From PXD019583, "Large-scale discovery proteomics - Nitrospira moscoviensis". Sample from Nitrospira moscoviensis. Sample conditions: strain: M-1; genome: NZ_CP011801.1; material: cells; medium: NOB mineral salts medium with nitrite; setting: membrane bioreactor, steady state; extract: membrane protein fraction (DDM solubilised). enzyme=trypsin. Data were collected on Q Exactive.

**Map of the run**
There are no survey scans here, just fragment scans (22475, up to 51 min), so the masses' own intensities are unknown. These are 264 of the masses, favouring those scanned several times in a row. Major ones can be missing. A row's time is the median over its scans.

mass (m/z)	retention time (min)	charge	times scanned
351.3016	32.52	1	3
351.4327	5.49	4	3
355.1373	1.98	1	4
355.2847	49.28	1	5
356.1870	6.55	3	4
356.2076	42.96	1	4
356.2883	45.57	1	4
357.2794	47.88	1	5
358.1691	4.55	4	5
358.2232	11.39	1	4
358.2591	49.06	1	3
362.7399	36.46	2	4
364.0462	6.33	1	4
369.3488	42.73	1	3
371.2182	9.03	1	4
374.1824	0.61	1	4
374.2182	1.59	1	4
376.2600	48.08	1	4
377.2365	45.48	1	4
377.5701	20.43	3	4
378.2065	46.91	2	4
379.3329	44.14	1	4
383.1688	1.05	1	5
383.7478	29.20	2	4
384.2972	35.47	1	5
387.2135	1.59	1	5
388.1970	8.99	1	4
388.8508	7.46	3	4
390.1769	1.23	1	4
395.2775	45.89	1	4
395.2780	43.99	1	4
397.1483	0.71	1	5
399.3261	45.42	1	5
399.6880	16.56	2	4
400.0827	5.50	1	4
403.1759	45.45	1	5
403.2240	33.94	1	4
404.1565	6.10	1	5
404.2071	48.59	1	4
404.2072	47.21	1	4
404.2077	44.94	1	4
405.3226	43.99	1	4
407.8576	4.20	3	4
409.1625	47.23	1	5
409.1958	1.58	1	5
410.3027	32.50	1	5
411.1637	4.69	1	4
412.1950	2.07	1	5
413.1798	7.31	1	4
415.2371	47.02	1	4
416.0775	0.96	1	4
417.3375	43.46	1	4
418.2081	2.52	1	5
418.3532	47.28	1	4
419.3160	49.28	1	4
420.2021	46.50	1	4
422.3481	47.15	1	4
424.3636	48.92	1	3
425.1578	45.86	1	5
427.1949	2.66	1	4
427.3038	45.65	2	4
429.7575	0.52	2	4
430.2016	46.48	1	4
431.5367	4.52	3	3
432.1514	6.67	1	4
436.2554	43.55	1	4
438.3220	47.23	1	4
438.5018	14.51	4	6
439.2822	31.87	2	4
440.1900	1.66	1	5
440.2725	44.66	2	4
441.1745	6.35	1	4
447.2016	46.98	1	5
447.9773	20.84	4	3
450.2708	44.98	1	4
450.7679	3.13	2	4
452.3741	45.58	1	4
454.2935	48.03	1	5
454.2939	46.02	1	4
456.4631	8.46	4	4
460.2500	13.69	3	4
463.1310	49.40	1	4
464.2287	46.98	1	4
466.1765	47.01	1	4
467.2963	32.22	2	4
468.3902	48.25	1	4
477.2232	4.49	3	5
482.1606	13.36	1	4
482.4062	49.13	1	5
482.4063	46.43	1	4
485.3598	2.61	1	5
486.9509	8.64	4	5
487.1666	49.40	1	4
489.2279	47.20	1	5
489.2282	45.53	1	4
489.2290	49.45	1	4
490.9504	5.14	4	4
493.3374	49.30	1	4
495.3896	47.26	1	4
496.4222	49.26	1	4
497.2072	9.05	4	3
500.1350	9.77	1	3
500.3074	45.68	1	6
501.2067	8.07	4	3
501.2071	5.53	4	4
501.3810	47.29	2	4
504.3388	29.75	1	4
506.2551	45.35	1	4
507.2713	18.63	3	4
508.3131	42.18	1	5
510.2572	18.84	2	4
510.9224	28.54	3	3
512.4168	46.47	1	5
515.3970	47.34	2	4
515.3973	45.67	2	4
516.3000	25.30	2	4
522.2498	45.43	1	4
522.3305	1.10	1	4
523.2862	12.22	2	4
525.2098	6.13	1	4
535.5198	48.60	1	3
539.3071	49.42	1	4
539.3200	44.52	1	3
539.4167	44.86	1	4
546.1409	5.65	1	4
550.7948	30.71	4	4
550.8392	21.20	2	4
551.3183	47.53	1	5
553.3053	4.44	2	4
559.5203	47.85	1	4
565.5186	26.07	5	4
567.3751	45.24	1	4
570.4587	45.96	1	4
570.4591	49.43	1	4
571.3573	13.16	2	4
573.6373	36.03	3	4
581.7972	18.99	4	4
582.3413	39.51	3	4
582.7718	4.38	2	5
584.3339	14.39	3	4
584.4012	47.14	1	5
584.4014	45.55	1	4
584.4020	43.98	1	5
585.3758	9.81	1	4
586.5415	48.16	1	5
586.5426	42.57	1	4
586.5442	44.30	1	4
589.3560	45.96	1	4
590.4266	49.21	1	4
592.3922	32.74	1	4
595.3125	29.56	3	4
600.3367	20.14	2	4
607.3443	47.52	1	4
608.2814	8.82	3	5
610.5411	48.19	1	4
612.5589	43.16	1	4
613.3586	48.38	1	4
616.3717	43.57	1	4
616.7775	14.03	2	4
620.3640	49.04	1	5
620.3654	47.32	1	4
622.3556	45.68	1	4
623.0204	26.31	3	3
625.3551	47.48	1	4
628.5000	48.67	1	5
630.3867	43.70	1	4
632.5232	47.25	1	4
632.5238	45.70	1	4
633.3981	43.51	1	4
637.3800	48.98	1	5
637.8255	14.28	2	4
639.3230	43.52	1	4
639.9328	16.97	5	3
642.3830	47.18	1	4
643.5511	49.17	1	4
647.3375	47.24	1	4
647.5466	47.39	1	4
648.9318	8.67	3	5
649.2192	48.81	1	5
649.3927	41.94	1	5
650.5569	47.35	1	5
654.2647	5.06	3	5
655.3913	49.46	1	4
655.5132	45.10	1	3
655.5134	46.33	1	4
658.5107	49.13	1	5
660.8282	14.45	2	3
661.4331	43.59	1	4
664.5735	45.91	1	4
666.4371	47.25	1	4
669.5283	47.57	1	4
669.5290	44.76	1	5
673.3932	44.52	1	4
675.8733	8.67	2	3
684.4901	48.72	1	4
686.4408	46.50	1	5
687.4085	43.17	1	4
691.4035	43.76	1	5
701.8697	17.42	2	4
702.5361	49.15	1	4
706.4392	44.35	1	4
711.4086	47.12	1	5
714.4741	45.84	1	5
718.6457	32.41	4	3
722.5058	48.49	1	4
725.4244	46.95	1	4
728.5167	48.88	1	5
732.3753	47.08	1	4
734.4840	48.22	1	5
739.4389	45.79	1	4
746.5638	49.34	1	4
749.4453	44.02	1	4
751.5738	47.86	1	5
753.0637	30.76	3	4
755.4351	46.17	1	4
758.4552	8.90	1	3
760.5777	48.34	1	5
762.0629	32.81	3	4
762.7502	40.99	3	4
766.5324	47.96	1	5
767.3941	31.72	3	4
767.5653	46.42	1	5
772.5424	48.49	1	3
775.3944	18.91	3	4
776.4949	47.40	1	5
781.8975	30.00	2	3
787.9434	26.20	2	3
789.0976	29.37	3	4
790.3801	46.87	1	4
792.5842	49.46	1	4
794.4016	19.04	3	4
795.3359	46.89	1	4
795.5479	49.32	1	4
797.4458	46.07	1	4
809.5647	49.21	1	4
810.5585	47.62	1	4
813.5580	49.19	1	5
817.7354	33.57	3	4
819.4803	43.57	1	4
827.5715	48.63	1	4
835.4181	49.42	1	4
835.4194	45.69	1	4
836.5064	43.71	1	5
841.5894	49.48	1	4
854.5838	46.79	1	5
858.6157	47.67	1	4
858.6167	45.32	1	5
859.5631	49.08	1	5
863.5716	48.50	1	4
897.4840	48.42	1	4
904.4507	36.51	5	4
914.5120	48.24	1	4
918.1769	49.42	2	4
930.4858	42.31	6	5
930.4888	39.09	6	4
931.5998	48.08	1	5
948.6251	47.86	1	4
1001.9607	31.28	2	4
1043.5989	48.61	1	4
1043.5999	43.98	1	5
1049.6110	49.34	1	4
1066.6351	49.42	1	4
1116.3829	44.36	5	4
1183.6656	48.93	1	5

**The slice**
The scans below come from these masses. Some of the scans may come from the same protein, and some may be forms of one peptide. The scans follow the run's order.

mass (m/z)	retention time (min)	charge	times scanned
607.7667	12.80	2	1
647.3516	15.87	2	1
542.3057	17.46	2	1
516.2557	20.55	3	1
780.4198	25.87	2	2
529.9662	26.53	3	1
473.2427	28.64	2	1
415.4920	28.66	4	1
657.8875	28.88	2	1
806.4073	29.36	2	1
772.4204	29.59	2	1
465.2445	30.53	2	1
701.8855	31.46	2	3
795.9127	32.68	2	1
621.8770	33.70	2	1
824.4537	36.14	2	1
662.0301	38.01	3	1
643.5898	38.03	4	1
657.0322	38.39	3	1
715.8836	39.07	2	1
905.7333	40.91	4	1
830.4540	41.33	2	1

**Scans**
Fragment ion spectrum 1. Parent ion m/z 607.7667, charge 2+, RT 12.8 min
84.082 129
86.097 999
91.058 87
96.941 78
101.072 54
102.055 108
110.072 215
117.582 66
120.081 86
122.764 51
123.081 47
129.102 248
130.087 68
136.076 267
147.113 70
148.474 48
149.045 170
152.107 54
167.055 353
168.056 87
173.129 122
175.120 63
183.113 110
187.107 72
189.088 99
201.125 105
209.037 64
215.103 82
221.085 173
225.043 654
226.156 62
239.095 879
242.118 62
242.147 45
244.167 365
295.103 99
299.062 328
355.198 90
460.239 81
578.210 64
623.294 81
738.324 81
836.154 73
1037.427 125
Fragment matches: L/I immonium (86.097), y2 (244.167), Y immonium (136.076), y1-H2O (129.102), K-NH3 immonium (84.082), a2 (173.129), b2-H2O (183.113), E immonium (102.055), b2 (201.125), y3-H2O (355.198), y5 (623.294), y4 (460.239), y6 (738.324), y1 (147.113), y1-NH3 (130.087), y2-H2O (226.156)
Top hit: ISEM[Oxidation]DYSEPK
Confidence in the match: very high
Source protein: CBS domain-containing protein (NITMOv2_1735, A0A0K2GB32)

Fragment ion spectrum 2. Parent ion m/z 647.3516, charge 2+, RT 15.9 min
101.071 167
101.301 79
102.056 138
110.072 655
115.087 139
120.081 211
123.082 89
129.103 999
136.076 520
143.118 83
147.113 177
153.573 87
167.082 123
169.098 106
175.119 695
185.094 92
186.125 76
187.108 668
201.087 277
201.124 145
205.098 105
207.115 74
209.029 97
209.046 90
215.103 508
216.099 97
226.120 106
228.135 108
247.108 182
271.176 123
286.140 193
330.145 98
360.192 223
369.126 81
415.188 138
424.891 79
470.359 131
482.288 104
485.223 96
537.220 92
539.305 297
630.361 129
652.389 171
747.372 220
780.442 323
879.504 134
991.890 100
Fragment matches: y1 (175.119), a2 (187.108), H immonium (110.072), b2 (215.103), y7 (780.442), y5 (539.305), int. AE (201.087), b3 (286.140), y6 (652.389), Q immonium (101.071), E immonium (102.056), int. VQ (228.135), y4 (482.288)
Top hit: DVAEVQIGHAVR
Confidence in the match: very high
Source protein: Cation efflux system protein CzcA (czcA, A0A0K2GDU9)

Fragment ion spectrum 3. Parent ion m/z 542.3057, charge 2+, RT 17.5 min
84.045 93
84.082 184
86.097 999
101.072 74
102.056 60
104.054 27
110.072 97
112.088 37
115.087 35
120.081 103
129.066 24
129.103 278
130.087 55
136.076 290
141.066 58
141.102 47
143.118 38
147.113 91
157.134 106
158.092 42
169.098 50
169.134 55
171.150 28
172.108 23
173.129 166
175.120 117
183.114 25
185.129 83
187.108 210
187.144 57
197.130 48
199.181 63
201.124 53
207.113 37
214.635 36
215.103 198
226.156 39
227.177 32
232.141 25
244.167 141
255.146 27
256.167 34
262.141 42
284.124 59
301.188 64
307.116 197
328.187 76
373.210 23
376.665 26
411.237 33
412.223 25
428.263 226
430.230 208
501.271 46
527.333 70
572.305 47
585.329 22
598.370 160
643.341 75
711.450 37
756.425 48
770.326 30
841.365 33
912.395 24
Fragment matches: L/I immonium (86.097), y1-H2O (129.103), a2 (187.108), y4 (430.230), b2 (215.103), K-NH3 immonium (84.082), y1 (147.113), b3 (328.187), y7 (643.341), int. PAD (284.124), y1-NH3 (130.087), y8 (756.425), y6 (572.305), y5 (501.271), y2 (262.141), int. LAA (256.167), y4-H2O (412.223)
Top hit: DVILAAAPADK
Confidence in the match: very high
Source protein: Multifunctional fusion protein (rplJL, A0A0K2G9H7)

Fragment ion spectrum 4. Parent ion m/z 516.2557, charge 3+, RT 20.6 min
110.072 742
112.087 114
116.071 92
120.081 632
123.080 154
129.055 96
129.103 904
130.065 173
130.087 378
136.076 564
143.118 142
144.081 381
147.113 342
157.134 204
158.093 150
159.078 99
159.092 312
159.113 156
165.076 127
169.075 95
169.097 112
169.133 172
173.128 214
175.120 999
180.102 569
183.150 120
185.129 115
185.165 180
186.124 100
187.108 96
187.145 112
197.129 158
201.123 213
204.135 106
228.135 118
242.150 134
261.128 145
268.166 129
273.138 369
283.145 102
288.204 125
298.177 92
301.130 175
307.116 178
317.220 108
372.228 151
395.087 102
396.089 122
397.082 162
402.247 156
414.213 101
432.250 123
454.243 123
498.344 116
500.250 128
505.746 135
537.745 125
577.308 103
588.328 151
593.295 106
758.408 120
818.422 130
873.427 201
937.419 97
Fragment matches: y1 (175.120), H immonium (110.072), W immonium (159.092), y7-CH4SO (873.427), b2-CH4SO (197.129), y3 (402.247), y4 (588.328), y1-NH3 (158.093), b2 (261.128), y8-CH4SO++ (505.746), y8++ (537.745), R-NH3 immonium (112.087), int. WVQ (414.213), y7 (937.419)
Top hit: LM[Oxidation]LVHDM[Oxidation]SWVQR
Confidence in the match: very high
Source protein: Alpha,alpha-trehalose-phosphate synthase (UDP-forming) (NITMOv2_2494, A0A0K2GE99)

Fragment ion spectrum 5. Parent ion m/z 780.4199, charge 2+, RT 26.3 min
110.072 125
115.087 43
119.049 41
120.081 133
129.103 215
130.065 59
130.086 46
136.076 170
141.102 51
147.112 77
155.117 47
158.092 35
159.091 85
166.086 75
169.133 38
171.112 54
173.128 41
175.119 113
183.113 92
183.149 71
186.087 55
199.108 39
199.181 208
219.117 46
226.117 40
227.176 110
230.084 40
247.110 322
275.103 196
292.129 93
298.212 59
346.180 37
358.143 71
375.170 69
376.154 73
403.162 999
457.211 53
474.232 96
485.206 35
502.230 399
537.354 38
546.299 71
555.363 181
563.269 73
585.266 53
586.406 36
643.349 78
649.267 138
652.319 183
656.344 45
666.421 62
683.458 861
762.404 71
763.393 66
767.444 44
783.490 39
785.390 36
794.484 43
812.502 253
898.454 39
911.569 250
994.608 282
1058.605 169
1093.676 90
Fragment matches: b3 (403.162), y6 (683.458), b4 (502.230), a2 (247.110), y9-CH4SO (994.608), y7 (812.502), y8 (911.569), y1-H2O (129.103), int. LL-CO (199.181), b2 (275.103), Y immonium (136.076), y9 (1058.605), b5 (649.267), int. LL (227.176), a4 (474.232), int. YQ (292.129), y10-CH4SO (1093.676), y1 (147.112), int. M[Oxidation]VE (376.154), int. M[Oxidation]VE-H2O (358.143), a3 (375.170), int. GL (171.112), b5-CH4SO (585.266), y1-NH3 (130.086), y7-H2O (794.484), int. PGLLR (537.354), int. VM[Oxidation]V (346.180), y5 (586.406), b4-NH3 (485.206)
Top hit: [Gln->pyro-Glu]-QYQVM[Oxidation]VEPGLLRK
Confidence in the match: very high
Source protein: Cation efflux system protein CzcA (czcA, A0A0K2GDU9)

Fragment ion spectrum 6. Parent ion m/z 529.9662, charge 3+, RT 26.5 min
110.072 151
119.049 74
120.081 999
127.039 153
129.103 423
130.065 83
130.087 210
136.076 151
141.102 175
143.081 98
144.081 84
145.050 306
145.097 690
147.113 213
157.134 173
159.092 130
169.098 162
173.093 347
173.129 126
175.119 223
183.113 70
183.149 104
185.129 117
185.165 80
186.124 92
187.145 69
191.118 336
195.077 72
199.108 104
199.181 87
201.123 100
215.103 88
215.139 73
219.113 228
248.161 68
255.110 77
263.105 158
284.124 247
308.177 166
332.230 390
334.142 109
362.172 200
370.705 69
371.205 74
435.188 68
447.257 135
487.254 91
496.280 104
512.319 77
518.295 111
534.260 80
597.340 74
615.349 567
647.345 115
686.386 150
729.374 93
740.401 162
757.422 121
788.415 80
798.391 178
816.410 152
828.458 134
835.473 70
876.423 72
Fragment matches: F immonium (120.081), a2 (145.097), y5 (615.349), y1-H2O (129.103), y2 (332.230), b2 (173.093), int. AF-CO (191.118), int. PAD (284.124), int. AF (219.113), y1 (147.113), y1-NH3 (130.087), int. FDV (362.172), int. AP-CO (141.102), int. LA-CO (157.134), y5++ (308.177), y7-NH3 (740.401), int. AP (169.098), int. FD (263.105), y6 (686.386), y3 (447.257), y8 (828.458), y7 (757.422), int. LA (185.129), b6 (647.345), y4 (518.295), int. AFD (334.142), y14+++ (496.280), int. AA (143.081), int. DV (215.103), b5 (534.260), y5-H2O (597.340), y7-NH3++ (370.705), b4 (435.188)
Top hit: TAFDVILAAAPADK[Carbamidomethyl]K
Confidence in the match: high
Source protein: Multifunctional fusion protein (rplJL, A0A0K2G9H7)

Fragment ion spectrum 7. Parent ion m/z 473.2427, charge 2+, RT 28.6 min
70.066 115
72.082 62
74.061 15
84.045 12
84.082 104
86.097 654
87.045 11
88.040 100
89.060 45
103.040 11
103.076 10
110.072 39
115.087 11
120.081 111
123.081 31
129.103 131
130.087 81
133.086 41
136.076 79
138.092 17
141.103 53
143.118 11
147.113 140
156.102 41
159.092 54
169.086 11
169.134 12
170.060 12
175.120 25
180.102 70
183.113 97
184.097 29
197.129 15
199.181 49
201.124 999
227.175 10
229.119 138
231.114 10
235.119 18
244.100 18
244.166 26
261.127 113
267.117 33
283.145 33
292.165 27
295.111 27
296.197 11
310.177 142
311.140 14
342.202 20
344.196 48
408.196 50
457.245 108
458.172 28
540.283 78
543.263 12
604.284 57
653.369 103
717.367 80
Fragment matches: a2 (201.124), L/I immonium (86.097), y2 (310.177), y1 (147.113), b2 (229.119), y1-H2O (129.103), int. LM[Oxidation] (261.127), F immonium (120.081), y3 (457.245), K-NH3 immonium (84.082), y5-CH4SO (653.369), a1 (88.040), y1-NH3 (130.087), y5 (717.367), Y immonium (136.076), y4-CH4SO (540.283), y4 (604.284), int. LM[Oxidation]F (408.196), int. LL-CO (199.181), int. FY-CO (283.145), int. M[Oxidation]F-CO (267.117), int. M[Oxidation]FY (458.172), y2-H2O (292.165), int. M[Oxidation]F (295.111), b3 (342.202), int. FY (311.140), int. LL (227.175)
Top hit: DLLM[Oxidation]FYK
Confidence in the match: very high
Source protein: CBS domain-containing protein (NITMOv2_1735, A0A0K2GB32)

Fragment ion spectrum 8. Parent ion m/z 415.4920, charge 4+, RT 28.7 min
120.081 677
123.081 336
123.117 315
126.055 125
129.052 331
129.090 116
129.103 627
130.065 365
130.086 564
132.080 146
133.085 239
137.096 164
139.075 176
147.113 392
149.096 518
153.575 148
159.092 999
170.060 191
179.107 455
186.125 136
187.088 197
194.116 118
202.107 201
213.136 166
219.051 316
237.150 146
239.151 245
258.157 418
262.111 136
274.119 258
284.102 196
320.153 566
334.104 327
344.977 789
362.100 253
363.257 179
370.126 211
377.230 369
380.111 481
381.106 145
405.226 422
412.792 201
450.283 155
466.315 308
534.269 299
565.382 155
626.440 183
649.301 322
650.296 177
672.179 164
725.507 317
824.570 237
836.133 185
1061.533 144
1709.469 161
Fragment matches: W immonium (159.092), F immonium (120.081), y1-H2O (129.103), y1-NH3 (130.086), b3 (405.226), b2 (258.157), y1 (147.113), a3 (377.230), b5 (649.301), y6 (725.507), int. VRPL (466.315), b4 (534.269), y7 (824.570), y7++ (412.792), y5 (626.440), y6++ (363.257)
Top hit: RTFEDWVVRPLLK
Confidence in the match: very high
Source protein: Cation efflux system protein CzcA (czcA, A0A0K2GDU9)

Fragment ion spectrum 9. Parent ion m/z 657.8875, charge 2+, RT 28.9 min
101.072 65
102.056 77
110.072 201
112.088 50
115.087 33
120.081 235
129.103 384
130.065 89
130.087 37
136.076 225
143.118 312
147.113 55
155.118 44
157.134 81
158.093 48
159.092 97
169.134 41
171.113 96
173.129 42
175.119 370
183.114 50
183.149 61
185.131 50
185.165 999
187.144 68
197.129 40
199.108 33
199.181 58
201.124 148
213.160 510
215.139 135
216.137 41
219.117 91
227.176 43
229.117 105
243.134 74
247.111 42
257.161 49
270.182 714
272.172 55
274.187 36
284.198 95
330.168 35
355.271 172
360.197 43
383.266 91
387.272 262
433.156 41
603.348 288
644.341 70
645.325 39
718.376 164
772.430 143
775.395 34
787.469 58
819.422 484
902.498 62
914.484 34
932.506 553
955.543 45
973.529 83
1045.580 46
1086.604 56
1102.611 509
Fragment matches: a2 (185.165), b3 (270.182), y8 (932.506), b2 (213.160), y10 (1102.611), y7 (819.422), y1 (175.119), int. GI-CO (143.118), y5 (603.348), y3 (387.272), a4 (355.271), y6 (718.376), int. DI-CO (201.124), int. LT (215.139), int. DI (229.117), int. GI (171.113), int. GIL (284.198), b4 (383.266), int. LT-CO (187.144), int. IL-CO (199.181), R-NH3 immonium (112.088), y2-NH3 (257.161), y1-NH3 (158.093), int. IL (227.176), int. TDTD (433.156), int. LT-H2O (197.129), y2 (274.187), int. LTD (330.168)
Top hit: LVGILTDTDIVR
Confidence in the match: very high
Source protein: CBS domain-containing protein (NITMOv2_1735, A0A0K2GB32)

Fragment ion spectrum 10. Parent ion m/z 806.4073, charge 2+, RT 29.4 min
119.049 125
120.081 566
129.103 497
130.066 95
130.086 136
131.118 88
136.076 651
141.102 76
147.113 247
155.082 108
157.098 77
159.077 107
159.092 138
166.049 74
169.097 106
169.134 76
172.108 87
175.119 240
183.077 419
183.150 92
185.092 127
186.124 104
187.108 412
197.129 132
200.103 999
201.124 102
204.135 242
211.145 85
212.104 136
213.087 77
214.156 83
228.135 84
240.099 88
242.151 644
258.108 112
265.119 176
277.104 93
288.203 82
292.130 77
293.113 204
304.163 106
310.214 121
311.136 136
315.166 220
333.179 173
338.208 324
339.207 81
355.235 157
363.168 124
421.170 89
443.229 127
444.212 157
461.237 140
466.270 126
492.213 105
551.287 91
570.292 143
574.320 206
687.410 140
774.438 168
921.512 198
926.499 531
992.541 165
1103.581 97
Fragment matches: b2 (200.103), Y immonium (136.076), int. LQ (242.151), F immonium (120.081), y1-H2O (129.103), b2-NH3 (183.077), y2-NH3 (187.108), y1 (147.113), y2 (204.135), y3-H2O (315.166), y5 (574.320), int. YE (293.113), y8 (921.512), int. YE-CO (265.119), y3 (333.179), y7 (774.438), y9 (992.541), int. LLQ (355.235), y4-NH3 (444.212), y6 (687.410), y4 (461.237), y1-NH3 (130.086), y4-H2O (443.229), b3 (363.168), int. EQ (258.108), b4 (492.213), y2-H2O (186.124), int. SL (201.124), y10-NH3 (1103.581), int. QYE (421.170), int. EQ-H2O (240.099), a2 (172.108), int. LQ-CO (214.156), int. QY (292.130)
Top hit: AQYEQAFSLLQEGK
Confidence in the match: very high
Source protein: Peptidase C14 caspase domain-containing protein (NITMOv2_3180, A0A0K2GFF4)

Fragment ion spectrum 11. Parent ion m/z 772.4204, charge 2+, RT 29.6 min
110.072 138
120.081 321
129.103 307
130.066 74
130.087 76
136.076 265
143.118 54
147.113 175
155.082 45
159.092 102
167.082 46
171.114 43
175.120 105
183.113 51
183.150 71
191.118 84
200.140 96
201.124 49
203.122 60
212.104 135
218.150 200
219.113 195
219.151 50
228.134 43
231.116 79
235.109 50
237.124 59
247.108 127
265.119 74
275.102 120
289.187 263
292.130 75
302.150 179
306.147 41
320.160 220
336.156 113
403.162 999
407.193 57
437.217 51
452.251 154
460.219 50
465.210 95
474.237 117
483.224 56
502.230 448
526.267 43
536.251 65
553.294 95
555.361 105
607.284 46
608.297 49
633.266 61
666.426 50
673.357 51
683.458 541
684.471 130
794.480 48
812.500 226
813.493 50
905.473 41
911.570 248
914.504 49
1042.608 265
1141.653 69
Relative to scan 5, the neutral mass is about 16.00 Da lighter. The peaks in common include that scan's b2, b3, b4, y1, y6, y7 and y8. Moved by the same mass: scan 5's b5 to 633.266, y9 to 1042.608.
Fragment matches: b3 (403.162), y6 (683.458), b4 (502.230), y1-H2O (129.103), Y immonium (136.076), y9 (1042.608), y8 (911.570), y7 (812.500), y1 (147.113), a2 (247.108), b2 (275.102), a4 (474.237), int. QV-CO (200.140), int. VM (231.116), y1-NH3 (130.087), int. YQ (292.130), b5 (633.266), int. VM-CO (203.122), int. GL-CO (143.118), y6-NH3 (666.426), int. PG (155.082), int. QV (228.134), int. GL (171.114)
Top hit: [Gln->pyro-Glu]-QYQVMVEPGLLRK
Confidence in the match: very high
Source protein: Cation efflux system protein CzcA (czcA, A0A0K2GDU9)

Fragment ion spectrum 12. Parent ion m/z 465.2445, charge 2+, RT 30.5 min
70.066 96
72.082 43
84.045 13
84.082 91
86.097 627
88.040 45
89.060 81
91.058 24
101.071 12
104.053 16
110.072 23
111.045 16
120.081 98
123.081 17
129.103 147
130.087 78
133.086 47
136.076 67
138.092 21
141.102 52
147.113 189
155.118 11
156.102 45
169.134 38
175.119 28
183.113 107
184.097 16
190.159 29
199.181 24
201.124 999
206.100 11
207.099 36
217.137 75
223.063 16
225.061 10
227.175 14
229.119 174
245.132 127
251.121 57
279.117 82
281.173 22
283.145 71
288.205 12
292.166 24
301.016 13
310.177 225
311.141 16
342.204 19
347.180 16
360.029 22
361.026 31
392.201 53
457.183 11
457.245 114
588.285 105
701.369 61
Compared with scan 7, the neutral mass is about 16.00 Da lighter. Shared peaks include scan 7's b2, b3, y1, y2 and y3. Moved by the same mass: that scan's y4 to 588.285, y5 to 701.369.
Fragment matches: a2 (201.124), L/I immonium (86.097), y2 (310.177), y1 (147.113), b2 (229.119), y1-H2O (129.103), int. LM (245.132), y3 (457.245), y4 (588.285), F immonium (120.081), K-NH3 immonium (84.082), int. MF (279.117), y1-NH3 (130.087), int. LM-CO (217.137), int. FY-CO (283.145), Y immonium (136.076), y5 (701.369), int. MF-CO (251.121), int. LMF (392.201), a1 (88.040), y2-H2O (292.166), int. LL-CO (199.181), b3 (342.204), M immonium (104.053), int. FY (311.141), int. LL (227.175)
Top hit: DLLMFYK
Confidence in the match: very high
Source protein: CBS domain-containing protein (NITMOv2_1735, A0A0K2GB32)

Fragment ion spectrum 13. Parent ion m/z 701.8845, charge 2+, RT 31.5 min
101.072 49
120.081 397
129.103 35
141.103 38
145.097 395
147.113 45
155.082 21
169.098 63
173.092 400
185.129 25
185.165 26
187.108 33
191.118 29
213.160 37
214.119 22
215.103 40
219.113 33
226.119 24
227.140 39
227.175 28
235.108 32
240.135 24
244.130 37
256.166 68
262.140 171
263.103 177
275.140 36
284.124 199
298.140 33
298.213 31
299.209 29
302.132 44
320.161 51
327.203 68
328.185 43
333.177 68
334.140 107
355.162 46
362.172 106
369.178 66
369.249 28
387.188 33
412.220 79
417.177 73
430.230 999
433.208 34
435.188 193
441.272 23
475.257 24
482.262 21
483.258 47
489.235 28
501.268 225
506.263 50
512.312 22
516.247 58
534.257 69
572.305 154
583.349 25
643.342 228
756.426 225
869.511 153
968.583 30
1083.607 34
Against scan 6, this peptide measures about 185.12 Da lighter. Recurring here: that scan's b2, b4, b5 and y1. Moved by the same mass: scan 6's y3 to 262.140 (y2 here), y4 to 333.177 (y3 here), y5 to 430.230 (y4 here), y6 to 501.268 (y5 here), y7 to 572.305 (y6 here).
Fragment matches: y4 (430.230), b2 (173.092), F immonium (120.081), a2 (145.097), y7 (643.342), y8 (756.426), y5 (501.268), int. PAD (284.124), b4 (435.188), int. FD (263.103), y2 (262.140), y6 (572.305), y9 (869.511), int. AFD (334.140), int. FDV (362.172), y4-H2O (412.220), b4-H2O (417.177), b5 (534.257), int. LAAA (327.203), y3 (333.177), int. LAA (256.166), int. AP (169.098), b5-H2O (516.247), b3 (320.161), a5 (506.263), y5-H2O (483.258), int. APAD (355.162), y1 (147.113), int. DVI (328.185), int. DV (215.103), int. AP-CO (141.103), int. VI (213.160), y2-H2O (244.130), y1-H2O (129.103), y11 (1083.607), int. AFDV (433.208), int. AF (219.113), int. DV-CO (187.108), int. FD-CO (235.108), int. ILA (298.213), y10 (968.583), int. AF-CO (191.118), int. ILAA (369.249), int. IL (227.175), int. VI-CO (185.165), int. LA (185.129), int. FDVI (475.257), int. AAP (240.135), int. DVIL (441.272), int. AAA (214.119), b2-H2O (155.082)
Top hit: TAFDVILAAAPADK
Confidence in the match: very high
Source protein: Multifunctional fusion protein (rplJL, A0A0K2G9H7)

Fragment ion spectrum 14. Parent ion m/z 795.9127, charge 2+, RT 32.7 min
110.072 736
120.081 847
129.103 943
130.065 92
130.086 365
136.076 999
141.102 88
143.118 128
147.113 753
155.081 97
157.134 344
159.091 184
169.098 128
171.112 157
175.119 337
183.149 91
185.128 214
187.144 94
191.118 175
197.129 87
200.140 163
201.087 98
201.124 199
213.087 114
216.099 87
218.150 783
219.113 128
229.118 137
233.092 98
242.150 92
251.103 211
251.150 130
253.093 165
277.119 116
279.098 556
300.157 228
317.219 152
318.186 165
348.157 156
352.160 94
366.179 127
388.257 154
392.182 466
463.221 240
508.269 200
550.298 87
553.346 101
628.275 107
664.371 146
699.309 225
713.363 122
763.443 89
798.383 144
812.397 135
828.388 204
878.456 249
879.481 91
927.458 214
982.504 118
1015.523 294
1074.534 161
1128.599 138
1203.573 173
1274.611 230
Fragment matches: Y immonium (136.076), y1-H2O (129.103), F immonium (120.081), y2 (218.150), y1 (147.113), H immonium (110.072), b2 (279.098), b3 (392.182), y1-NH3 (130.086), int. LA-CO (157.134), y9 (1015.523), y8 (878.456), b4 (463.221), b11 (1274.611), int. DLA (300.157), b8 (927.458), int. LA (185.128), a2 (251.103), b7 (828.388), y9++ (508.269), y2-NH3 (201.124), b10 (1203.573), int. HD (253.093), y2-H2O (200.140), b9 (1074.534), int. AV (171.112), int. FEA (348.157), y4 (388.257), y3 (317.219), y6 (664.371), y10 (1128.599), int. DL (229.118), int. LH (251.150), int. AV-CO (143.118), int. LHD (366.179), b6 (713.363), int. FE (277.119), int. EA (201.087), int. HDV (352.160), int. AVA (242.150), y7 (763.443)
Top hit: YDLALHDVFEAVAK
Confidence in the match: very high
Source protein: Cation efflux system protein CzcA (czcA, A0A0K2GDU9)

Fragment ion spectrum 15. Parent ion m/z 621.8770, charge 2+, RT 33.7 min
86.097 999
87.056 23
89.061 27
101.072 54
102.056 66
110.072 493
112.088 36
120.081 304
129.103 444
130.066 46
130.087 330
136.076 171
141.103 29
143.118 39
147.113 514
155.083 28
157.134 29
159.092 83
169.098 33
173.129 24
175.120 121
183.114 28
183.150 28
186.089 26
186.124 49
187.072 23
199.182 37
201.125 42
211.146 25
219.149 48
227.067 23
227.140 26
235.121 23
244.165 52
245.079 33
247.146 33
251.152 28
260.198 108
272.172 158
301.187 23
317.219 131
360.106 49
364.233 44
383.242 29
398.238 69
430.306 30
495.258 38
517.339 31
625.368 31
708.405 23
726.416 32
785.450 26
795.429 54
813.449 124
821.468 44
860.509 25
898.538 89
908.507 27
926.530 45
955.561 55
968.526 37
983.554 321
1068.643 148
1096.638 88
Fragment matches: L/I immonium (86.097), y1 (147.113), y1-H2O (129.103), y1-NH3 (130.087), b9 (983.554), a10 (1068.643), y3 (317.219), b7 (813.449), y2 (260.198), a8 (898.538), b10 (1096.638), E immonium (102.056), a9 (955.561), b8 (926.530), int. SL (201.125), b4-NH3 (495.258), R-NH3 immonium (112.088), b6 (726.416), y5 (517.339), b5 (625.368), y4 (430.306), b3 (383.242), int. SL-H2O (183.114), b2 (227.140), a7 (785.450), y8 (860.509), int. SL-CO (173.129), b6-H2O (708.405)
Top hit: [Formyl]-VVRELTSLGLK
Confidence in the match: high
Source protein: Multifunctional fusion protein (rplJL, A0A0K2G9H7)

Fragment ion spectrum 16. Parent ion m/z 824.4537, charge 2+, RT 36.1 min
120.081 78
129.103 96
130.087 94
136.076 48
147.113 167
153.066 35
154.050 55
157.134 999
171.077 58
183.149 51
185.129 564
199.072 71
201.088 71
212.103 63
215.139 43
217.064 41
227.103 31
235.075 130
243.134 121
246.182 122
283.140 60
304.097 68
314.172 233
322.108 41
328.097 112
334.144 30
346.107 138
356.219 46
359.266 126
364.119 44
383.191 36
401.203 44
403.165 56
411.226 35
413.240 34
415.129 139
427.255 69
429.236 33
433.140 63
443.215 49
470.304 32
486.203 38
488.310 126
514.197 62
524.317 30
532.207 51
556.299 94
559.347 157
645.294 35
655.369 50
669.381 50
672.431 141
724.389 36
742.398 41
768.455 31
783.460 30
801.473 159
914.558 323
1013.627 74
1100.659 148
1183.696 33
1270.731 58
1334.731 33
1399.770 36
Fragment matches: a2 (157.134), b2 (185.129), y8 (914.558), b3 (314.172), y1 (147.113), y7 (801.473), y5 (559.347), y10 (1100.659), y6 (672.431), int. ESM[Oxidation]-H2O (346.107), int. SM[Oxidation] (235.075), y3 (359.266), y4 (488.310), y2 (246.182), int. IE (243.134), y1-H2O (129.103), y1-NH3 (130.087), y9 (1013.627), int. AE (201.088), int. LELA (427.255), int. SM[Oxidation]S-H2O (304.097), y12-CH4SO (1270.731), int. ELAE (443.215), int. LEL (356.219), int. ESM[Oxidation] (364.119), b4 (401.203), int. IE-CO (215.139), int. SM[Oxidation]S (322.108), int. SM[Oxidation]-H2O (217.064), b4-H2O (383.191), y13-CH4SO (1399.770), int. AELV (413.240), y11-CH4SO (1183.696), y12 (1334.731), int. SVLE (429.236), y7-H2O (783.460), int. M[Oxidation]SV (334.144)
Top hit: AIESM[Oxidation]SVLELAELVK
Confidence in the match: very high
Source protein: Multifunctional fusion protein (rplJL, A0A0K2G9H7)

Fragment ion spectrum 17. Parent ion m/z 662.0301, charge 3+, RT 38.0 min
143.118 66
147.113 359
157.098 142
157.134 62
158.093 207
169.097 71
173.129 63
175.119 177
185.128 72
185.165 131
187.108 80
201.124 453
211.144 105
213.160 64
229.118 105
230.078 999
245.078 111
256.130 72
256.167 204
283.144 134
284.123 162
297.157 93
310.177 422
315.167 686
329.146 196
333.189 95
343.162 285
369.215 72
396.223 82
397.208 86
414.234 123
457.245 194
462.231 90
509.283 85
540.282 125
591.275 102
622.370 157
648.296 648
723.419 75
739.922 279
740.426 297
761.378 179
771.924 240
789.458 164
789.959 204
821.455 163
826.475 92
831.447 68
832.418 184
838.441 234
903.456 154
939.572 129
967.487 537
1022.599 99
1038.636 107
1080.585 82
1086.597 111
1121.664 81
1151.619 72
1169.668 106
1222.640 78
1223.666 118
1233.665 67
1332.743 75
Compared with scan 7, this peptide measures about 1038.60 Da heavier. The peaks in common include that scan's y1, y2 and y3.
Fragment matches: b3 (230.078), a4 (315.167), y2 (310.177), y1 (147.113), y13-CH4SO++ isotope (740.426), b4 (343.162), y13-CH4SO++ (739.922), y13++ (771.924), int. VGV (256.167), y14-CH4SO++ isotope (789.959), y3 (457.245), y14-CH4SO++ (789.458), y14++ (821.455), y4-CH4SO (540.282)
Top hit: GGDIVGVVSVRDLLM[Oxidation]FYK
Confidence in the match: high
Source protein: CBS domain-containing protein (NITMOv2_1735, A0A0K2GB32)

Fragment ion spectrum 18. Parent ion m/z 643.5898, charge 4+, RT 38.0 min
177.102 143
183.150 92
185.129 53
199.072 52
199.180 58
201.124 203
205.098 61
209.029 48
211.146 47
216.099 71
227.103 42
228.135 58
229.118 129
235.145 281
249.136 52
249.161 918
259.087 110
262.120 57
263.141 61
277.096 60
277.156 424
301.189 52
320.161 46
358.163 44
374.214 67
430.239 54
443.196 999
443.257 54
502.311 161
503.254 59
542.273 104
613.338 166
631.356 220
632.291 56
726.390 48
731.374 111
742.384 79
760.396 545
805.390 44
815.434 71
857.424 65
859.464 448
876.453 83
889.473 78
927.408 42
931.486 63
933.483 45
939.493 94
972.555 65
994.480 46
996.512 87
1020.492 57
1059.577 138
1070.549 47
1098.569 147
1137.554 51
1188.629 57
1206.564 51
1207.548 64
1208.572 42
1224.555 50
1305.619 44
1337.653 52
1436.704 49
Fragment matches: a2 (249.161), y6 (760.396), y7 (859.464), b2 (277.156), int. YV-CO (235.145), y5 (631.356), int. SI (201.124), y5-H2O (613.338), y4 (502.311), y19++ (1098.569), int. GF-CO (177.102), y9 (1059.577), int. DI (229.118), y16++ (939.493), y17++ (996.512), y6-H2O (742.384), int. NT (216.099), y14++ (815.434), y8 (972.555), int. YV (263.141), int. GF (205.098), y10 (1188.629), int. FN (262.120), y7++ (430.239), int. YVG (320.161), int. DIE (358.163)
Top hit: IYVGFNTFGRDIESIVEEAQRK
Confidence in the match: very high
Source protein: Cation efflux system protein CzcA (czcA, A0A0K2GDU9)

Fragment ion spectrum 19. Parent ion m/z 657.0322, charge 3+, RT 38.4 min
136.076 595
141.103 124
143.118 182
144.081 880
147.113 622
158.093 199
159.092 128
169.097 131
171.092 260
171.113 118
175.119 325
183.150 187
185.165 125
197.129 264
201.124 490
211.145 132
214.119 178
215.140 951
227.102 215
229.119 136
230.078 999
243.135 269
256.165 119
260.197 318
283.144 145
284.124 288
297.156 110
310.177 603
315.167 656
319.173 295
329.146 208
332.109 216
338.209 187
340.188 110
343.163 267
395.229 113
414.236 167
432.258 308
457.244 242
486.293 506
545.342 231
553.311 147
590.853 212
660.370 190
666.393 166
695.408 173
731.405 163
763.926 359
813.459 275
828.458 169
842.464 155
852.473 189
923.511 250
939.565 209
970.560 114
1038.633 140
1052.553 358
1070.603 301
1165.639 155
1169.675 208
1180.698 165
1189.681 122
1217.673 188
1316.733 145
Fragment matches: b3 (230.078), a4 (315.167), y1 (147.113), y2 (310.177), Y immonium (136.076), y13++ (763.926), y14++ (813.459), b4 (343.163), y3 (457.244), int. VGV (256.165)
Top hit: GGDIVGVVSVRDLLMFYK isolated at M+1
Confidence in the match: moderate
Source protein: CBS domain-containing protein (NITMOv2_1735, A0A0K2GB32), if the peptide is right

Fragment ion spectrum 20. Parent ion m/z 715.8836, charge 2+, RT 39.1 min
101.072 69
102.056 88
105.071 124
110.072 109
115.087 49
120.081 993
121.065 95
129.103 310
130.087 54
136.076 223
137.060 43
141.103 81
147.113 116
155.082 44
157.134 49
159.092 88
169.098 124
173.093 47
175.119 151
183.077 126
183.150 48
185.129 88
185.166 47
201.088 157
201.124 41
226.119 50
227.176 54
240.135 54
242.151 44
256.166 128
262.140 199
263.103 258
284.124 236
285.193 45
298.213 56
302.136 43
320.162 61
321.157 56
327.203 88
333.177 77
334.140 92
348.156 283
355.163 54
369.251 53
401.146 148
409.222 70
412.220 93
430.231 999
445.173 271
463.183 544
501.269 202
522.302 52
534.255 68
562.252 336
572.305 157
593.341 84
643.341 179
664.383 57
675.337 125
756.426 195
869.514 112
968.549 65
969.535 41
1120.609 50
Compared with scan 13, the neutral mass is about 28.00 Da heavier. Shared peaks include that scan's y2, y3, y4, y5, y6, y7, y8 and y9. Shifted by that mass: scan 13's b2 to 201.088, b3 to 348.156, b4 to 463.183, b5 to 562.252.
Fragment matches: y4 (430.231), F immonium (120.081), b4 (463.183), b5 (562.252), y1-H2O (129.103), b3 (348.156), b4-H2O (445.173), int. FD (263.103), int. PAD (284.124), y5 (501.269), y2 (262.140), y8 (756.426), y7 (643.341), y6 (572.305), b2 (201.088), int. LAA (256.166), b2-H2O (183.077), b6 (675.337), int. AP (169.098), y1 (147.113), y9 (869.514), y4-H2O (412.220), int. AFD (334.140), a1 (102.056), int. LAAA (327.203), int. LA (185.129), int. AP-CO (141.103), y3 (333.177), a5 (534.255), a3 (320.162), int. ILA (298.213), int. IL (227.176), y1-NH3 (130.087), int. APAD (355.163), int. AAP (240.135), int. ILAA (369.251), int. LA-CO (157.134), a2 (173.093)
Top hit: [Formyl]-TAFDVILAAAPADK
Confidence in the match: high
Source protein: Multifunctional fusion protein (rplJL, A0A0K2G9H7)

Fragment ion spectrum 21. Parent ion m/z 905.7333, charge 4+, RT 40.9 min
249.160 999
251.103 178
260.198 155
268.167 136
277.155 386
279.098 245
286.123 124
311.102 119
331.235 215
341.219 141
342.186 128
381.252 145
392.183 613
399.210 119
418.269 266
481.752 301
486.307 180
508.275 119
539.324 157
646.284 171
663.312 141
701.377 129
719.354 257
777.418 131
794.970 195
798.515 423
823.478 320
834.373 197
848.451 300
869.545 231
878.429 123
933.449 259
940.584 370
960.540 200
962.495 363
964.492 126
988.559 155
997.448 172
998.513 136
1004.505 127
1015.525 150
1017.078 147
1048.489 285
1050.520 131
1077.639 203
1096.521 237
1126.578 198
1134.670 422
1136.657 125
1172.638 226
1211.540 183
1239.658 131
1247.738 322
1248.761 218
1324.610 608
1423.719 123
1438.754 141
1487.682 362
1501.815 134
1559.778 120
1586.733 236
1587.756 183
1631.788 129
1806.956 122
Fragment matches: none
Top hit: no peptide assigned

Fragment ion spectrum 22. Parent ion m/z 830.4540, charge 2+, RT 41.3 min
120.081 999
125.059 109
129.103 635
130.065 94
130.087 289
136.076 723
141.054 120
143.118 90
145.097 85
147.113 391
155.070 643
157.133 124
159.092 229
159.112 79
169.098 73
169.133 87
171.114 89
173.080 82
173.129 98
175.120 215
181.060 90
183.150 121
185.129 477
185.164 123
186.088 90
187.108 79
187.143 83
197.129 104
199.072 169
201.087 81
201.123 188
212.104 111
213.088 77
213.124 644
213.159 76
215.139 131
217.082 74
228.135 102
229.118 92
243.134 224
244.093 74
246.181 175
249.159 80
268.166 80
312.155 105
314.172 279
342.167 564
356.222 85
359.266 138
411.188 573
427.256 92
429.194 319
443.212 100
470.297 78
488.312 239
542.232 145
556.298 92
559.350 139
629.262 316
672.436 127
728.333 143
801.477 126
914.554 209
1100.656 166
Compared with scan 16, this peptide measures about 12.00 Da heavier. The peaks in common include scan 16's y2, y3, y4, y5, y6, y7, y8 and y10.
Fragment matches: b2 (213.124), y1-H2O (129.103), b4-H2O (411.188), b3 (342.167), a2 (185.129), y1 (147.113), b4 (429.194), b6-H2O (629.262), y1-NH3 (130.087), a3 (314.172), y4 (488.312), int. IE (243.134), y8 (914.554), y2 (246.181), int. ES-H2O (199.072), y10 (1100.656), b5-H2O (542.232), b7-H2O (728.333), y5 (559.350), y3 (359.266), int. IE-CO (215.139), y6 (672.436), y7 (801.477), int. VL-CO (185.164), int. ELAE (443.212), int. LELA (427.256), int. LEL (356.222), int. AE (201.087), int. SV-CO (159.112), int. SV (187.108), y4-H2O (470.297), int. VL (213.159), int. ES (217.082), int. SV-H2O (169.098)
Top hit: [Formyl]-AIESMSVLELAELVK
Confidence in the match: high
Source protein: Multifunctional fusion protein (rplJL, A0A0K2G9H7)

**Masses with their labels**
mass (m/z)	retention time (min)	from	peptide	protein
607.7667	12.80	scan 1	ISEM[Oxidation]DYSEPK	CBS domain-containing protein (A0A0K2GB32)
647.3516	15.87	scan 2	DVAEVQIGHAVR	czcA
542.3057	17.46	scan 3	DVILAAAPADK	rplJL
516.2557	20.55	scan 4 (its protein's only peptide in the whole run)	LM[Oxidation]LVHDM[Oxidation]SWVQR	Alpha,alpha-trehalose-phosphate synthase (UDP-forming) (A0A0K2GE99) (rests on one peptide)
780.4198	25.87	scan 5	[Gln->pyro-Glu]-QYQVM[Oxidation]VEPGLLRK	czcA
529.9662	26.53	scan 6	TAFDVILAAAPADK[Carbamidomethyl]K	rplJL
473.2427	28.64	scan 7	DLLM[Oxidation]FYK	CBS domain-containing protein (A0A0K2GB32)
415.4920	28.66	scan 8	RTFEDWVVRPLLK	czcA
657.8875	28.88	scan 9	LVGILTDTDIVR	CBS domain-containing protein (A0A0K2GB32)
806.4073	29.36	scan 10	AQYEQAFSLLQEGK	Peptidase C14 caspase domain-containing protein (A0A0K2GFF4)
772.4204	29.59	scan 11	[Gln->pyro-Glu]-QYQVMVEPGLLRK	czcA
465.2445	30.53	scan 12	DLLMFYK	CBS domain-containing protein (A0A0K2GB32)
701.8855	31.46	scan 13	TAFDVILAAAPADK	rplJL
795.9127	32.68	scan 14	YDLALHDVFEAVAK	czcA
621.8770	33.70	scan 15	[Formyl]-VVRELTSLGLK	rplJL
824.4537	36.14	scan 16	AIESM[Oxidation]SVLELAELVK	rplJL
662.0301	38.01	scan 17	GGDIVGVVSVRDLLM[Oxidation]FYK	CBS domain-containing protein (A0A0K2GB32)
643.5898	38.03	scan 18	IYVGFNTFGRDIESIVEEAQRK	czcA
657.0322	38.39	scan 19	GGDIVGVVSVRDLLMFYK isolated at M+1 (uncertain)	CBS domain-containing protein (A0A0K2GB32), if the peptide is right
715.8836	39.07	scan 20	[Formyl]-TAFDVILAAAPADK	rplJL
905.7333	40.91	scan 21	unknown	-
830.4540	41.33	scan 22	[Formyl]-AIESMSVLELAELVK	rplJL

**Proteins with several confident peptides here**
- Scans 1, 7, 9, 12 and 17: 4 peptides of CBS domain-containing protein (NITMOv2_1735, A0A0K2GB32). These scans cover residues 45-56, 107-124 and 131-140 of its 144 residues. Scan 19 may belong here too.
- Scans 2, 5, 8, 11, 14 and 18: 5 peptides of Cation efflux system protein CzcA (czcA, A0A0K2GDU9). These scans cover residues 164-176, 193-219, 267-278 and 822-843 of its 1055 residues.
- Scans 3, 6, 13, 15, 16, 20 and 22: 5 peptides of Multifunctional fusion protein (rplJL, A0A0K2G9H7). These scans cover residues 194-208, 243-257 and 263-273 of its 312 residues.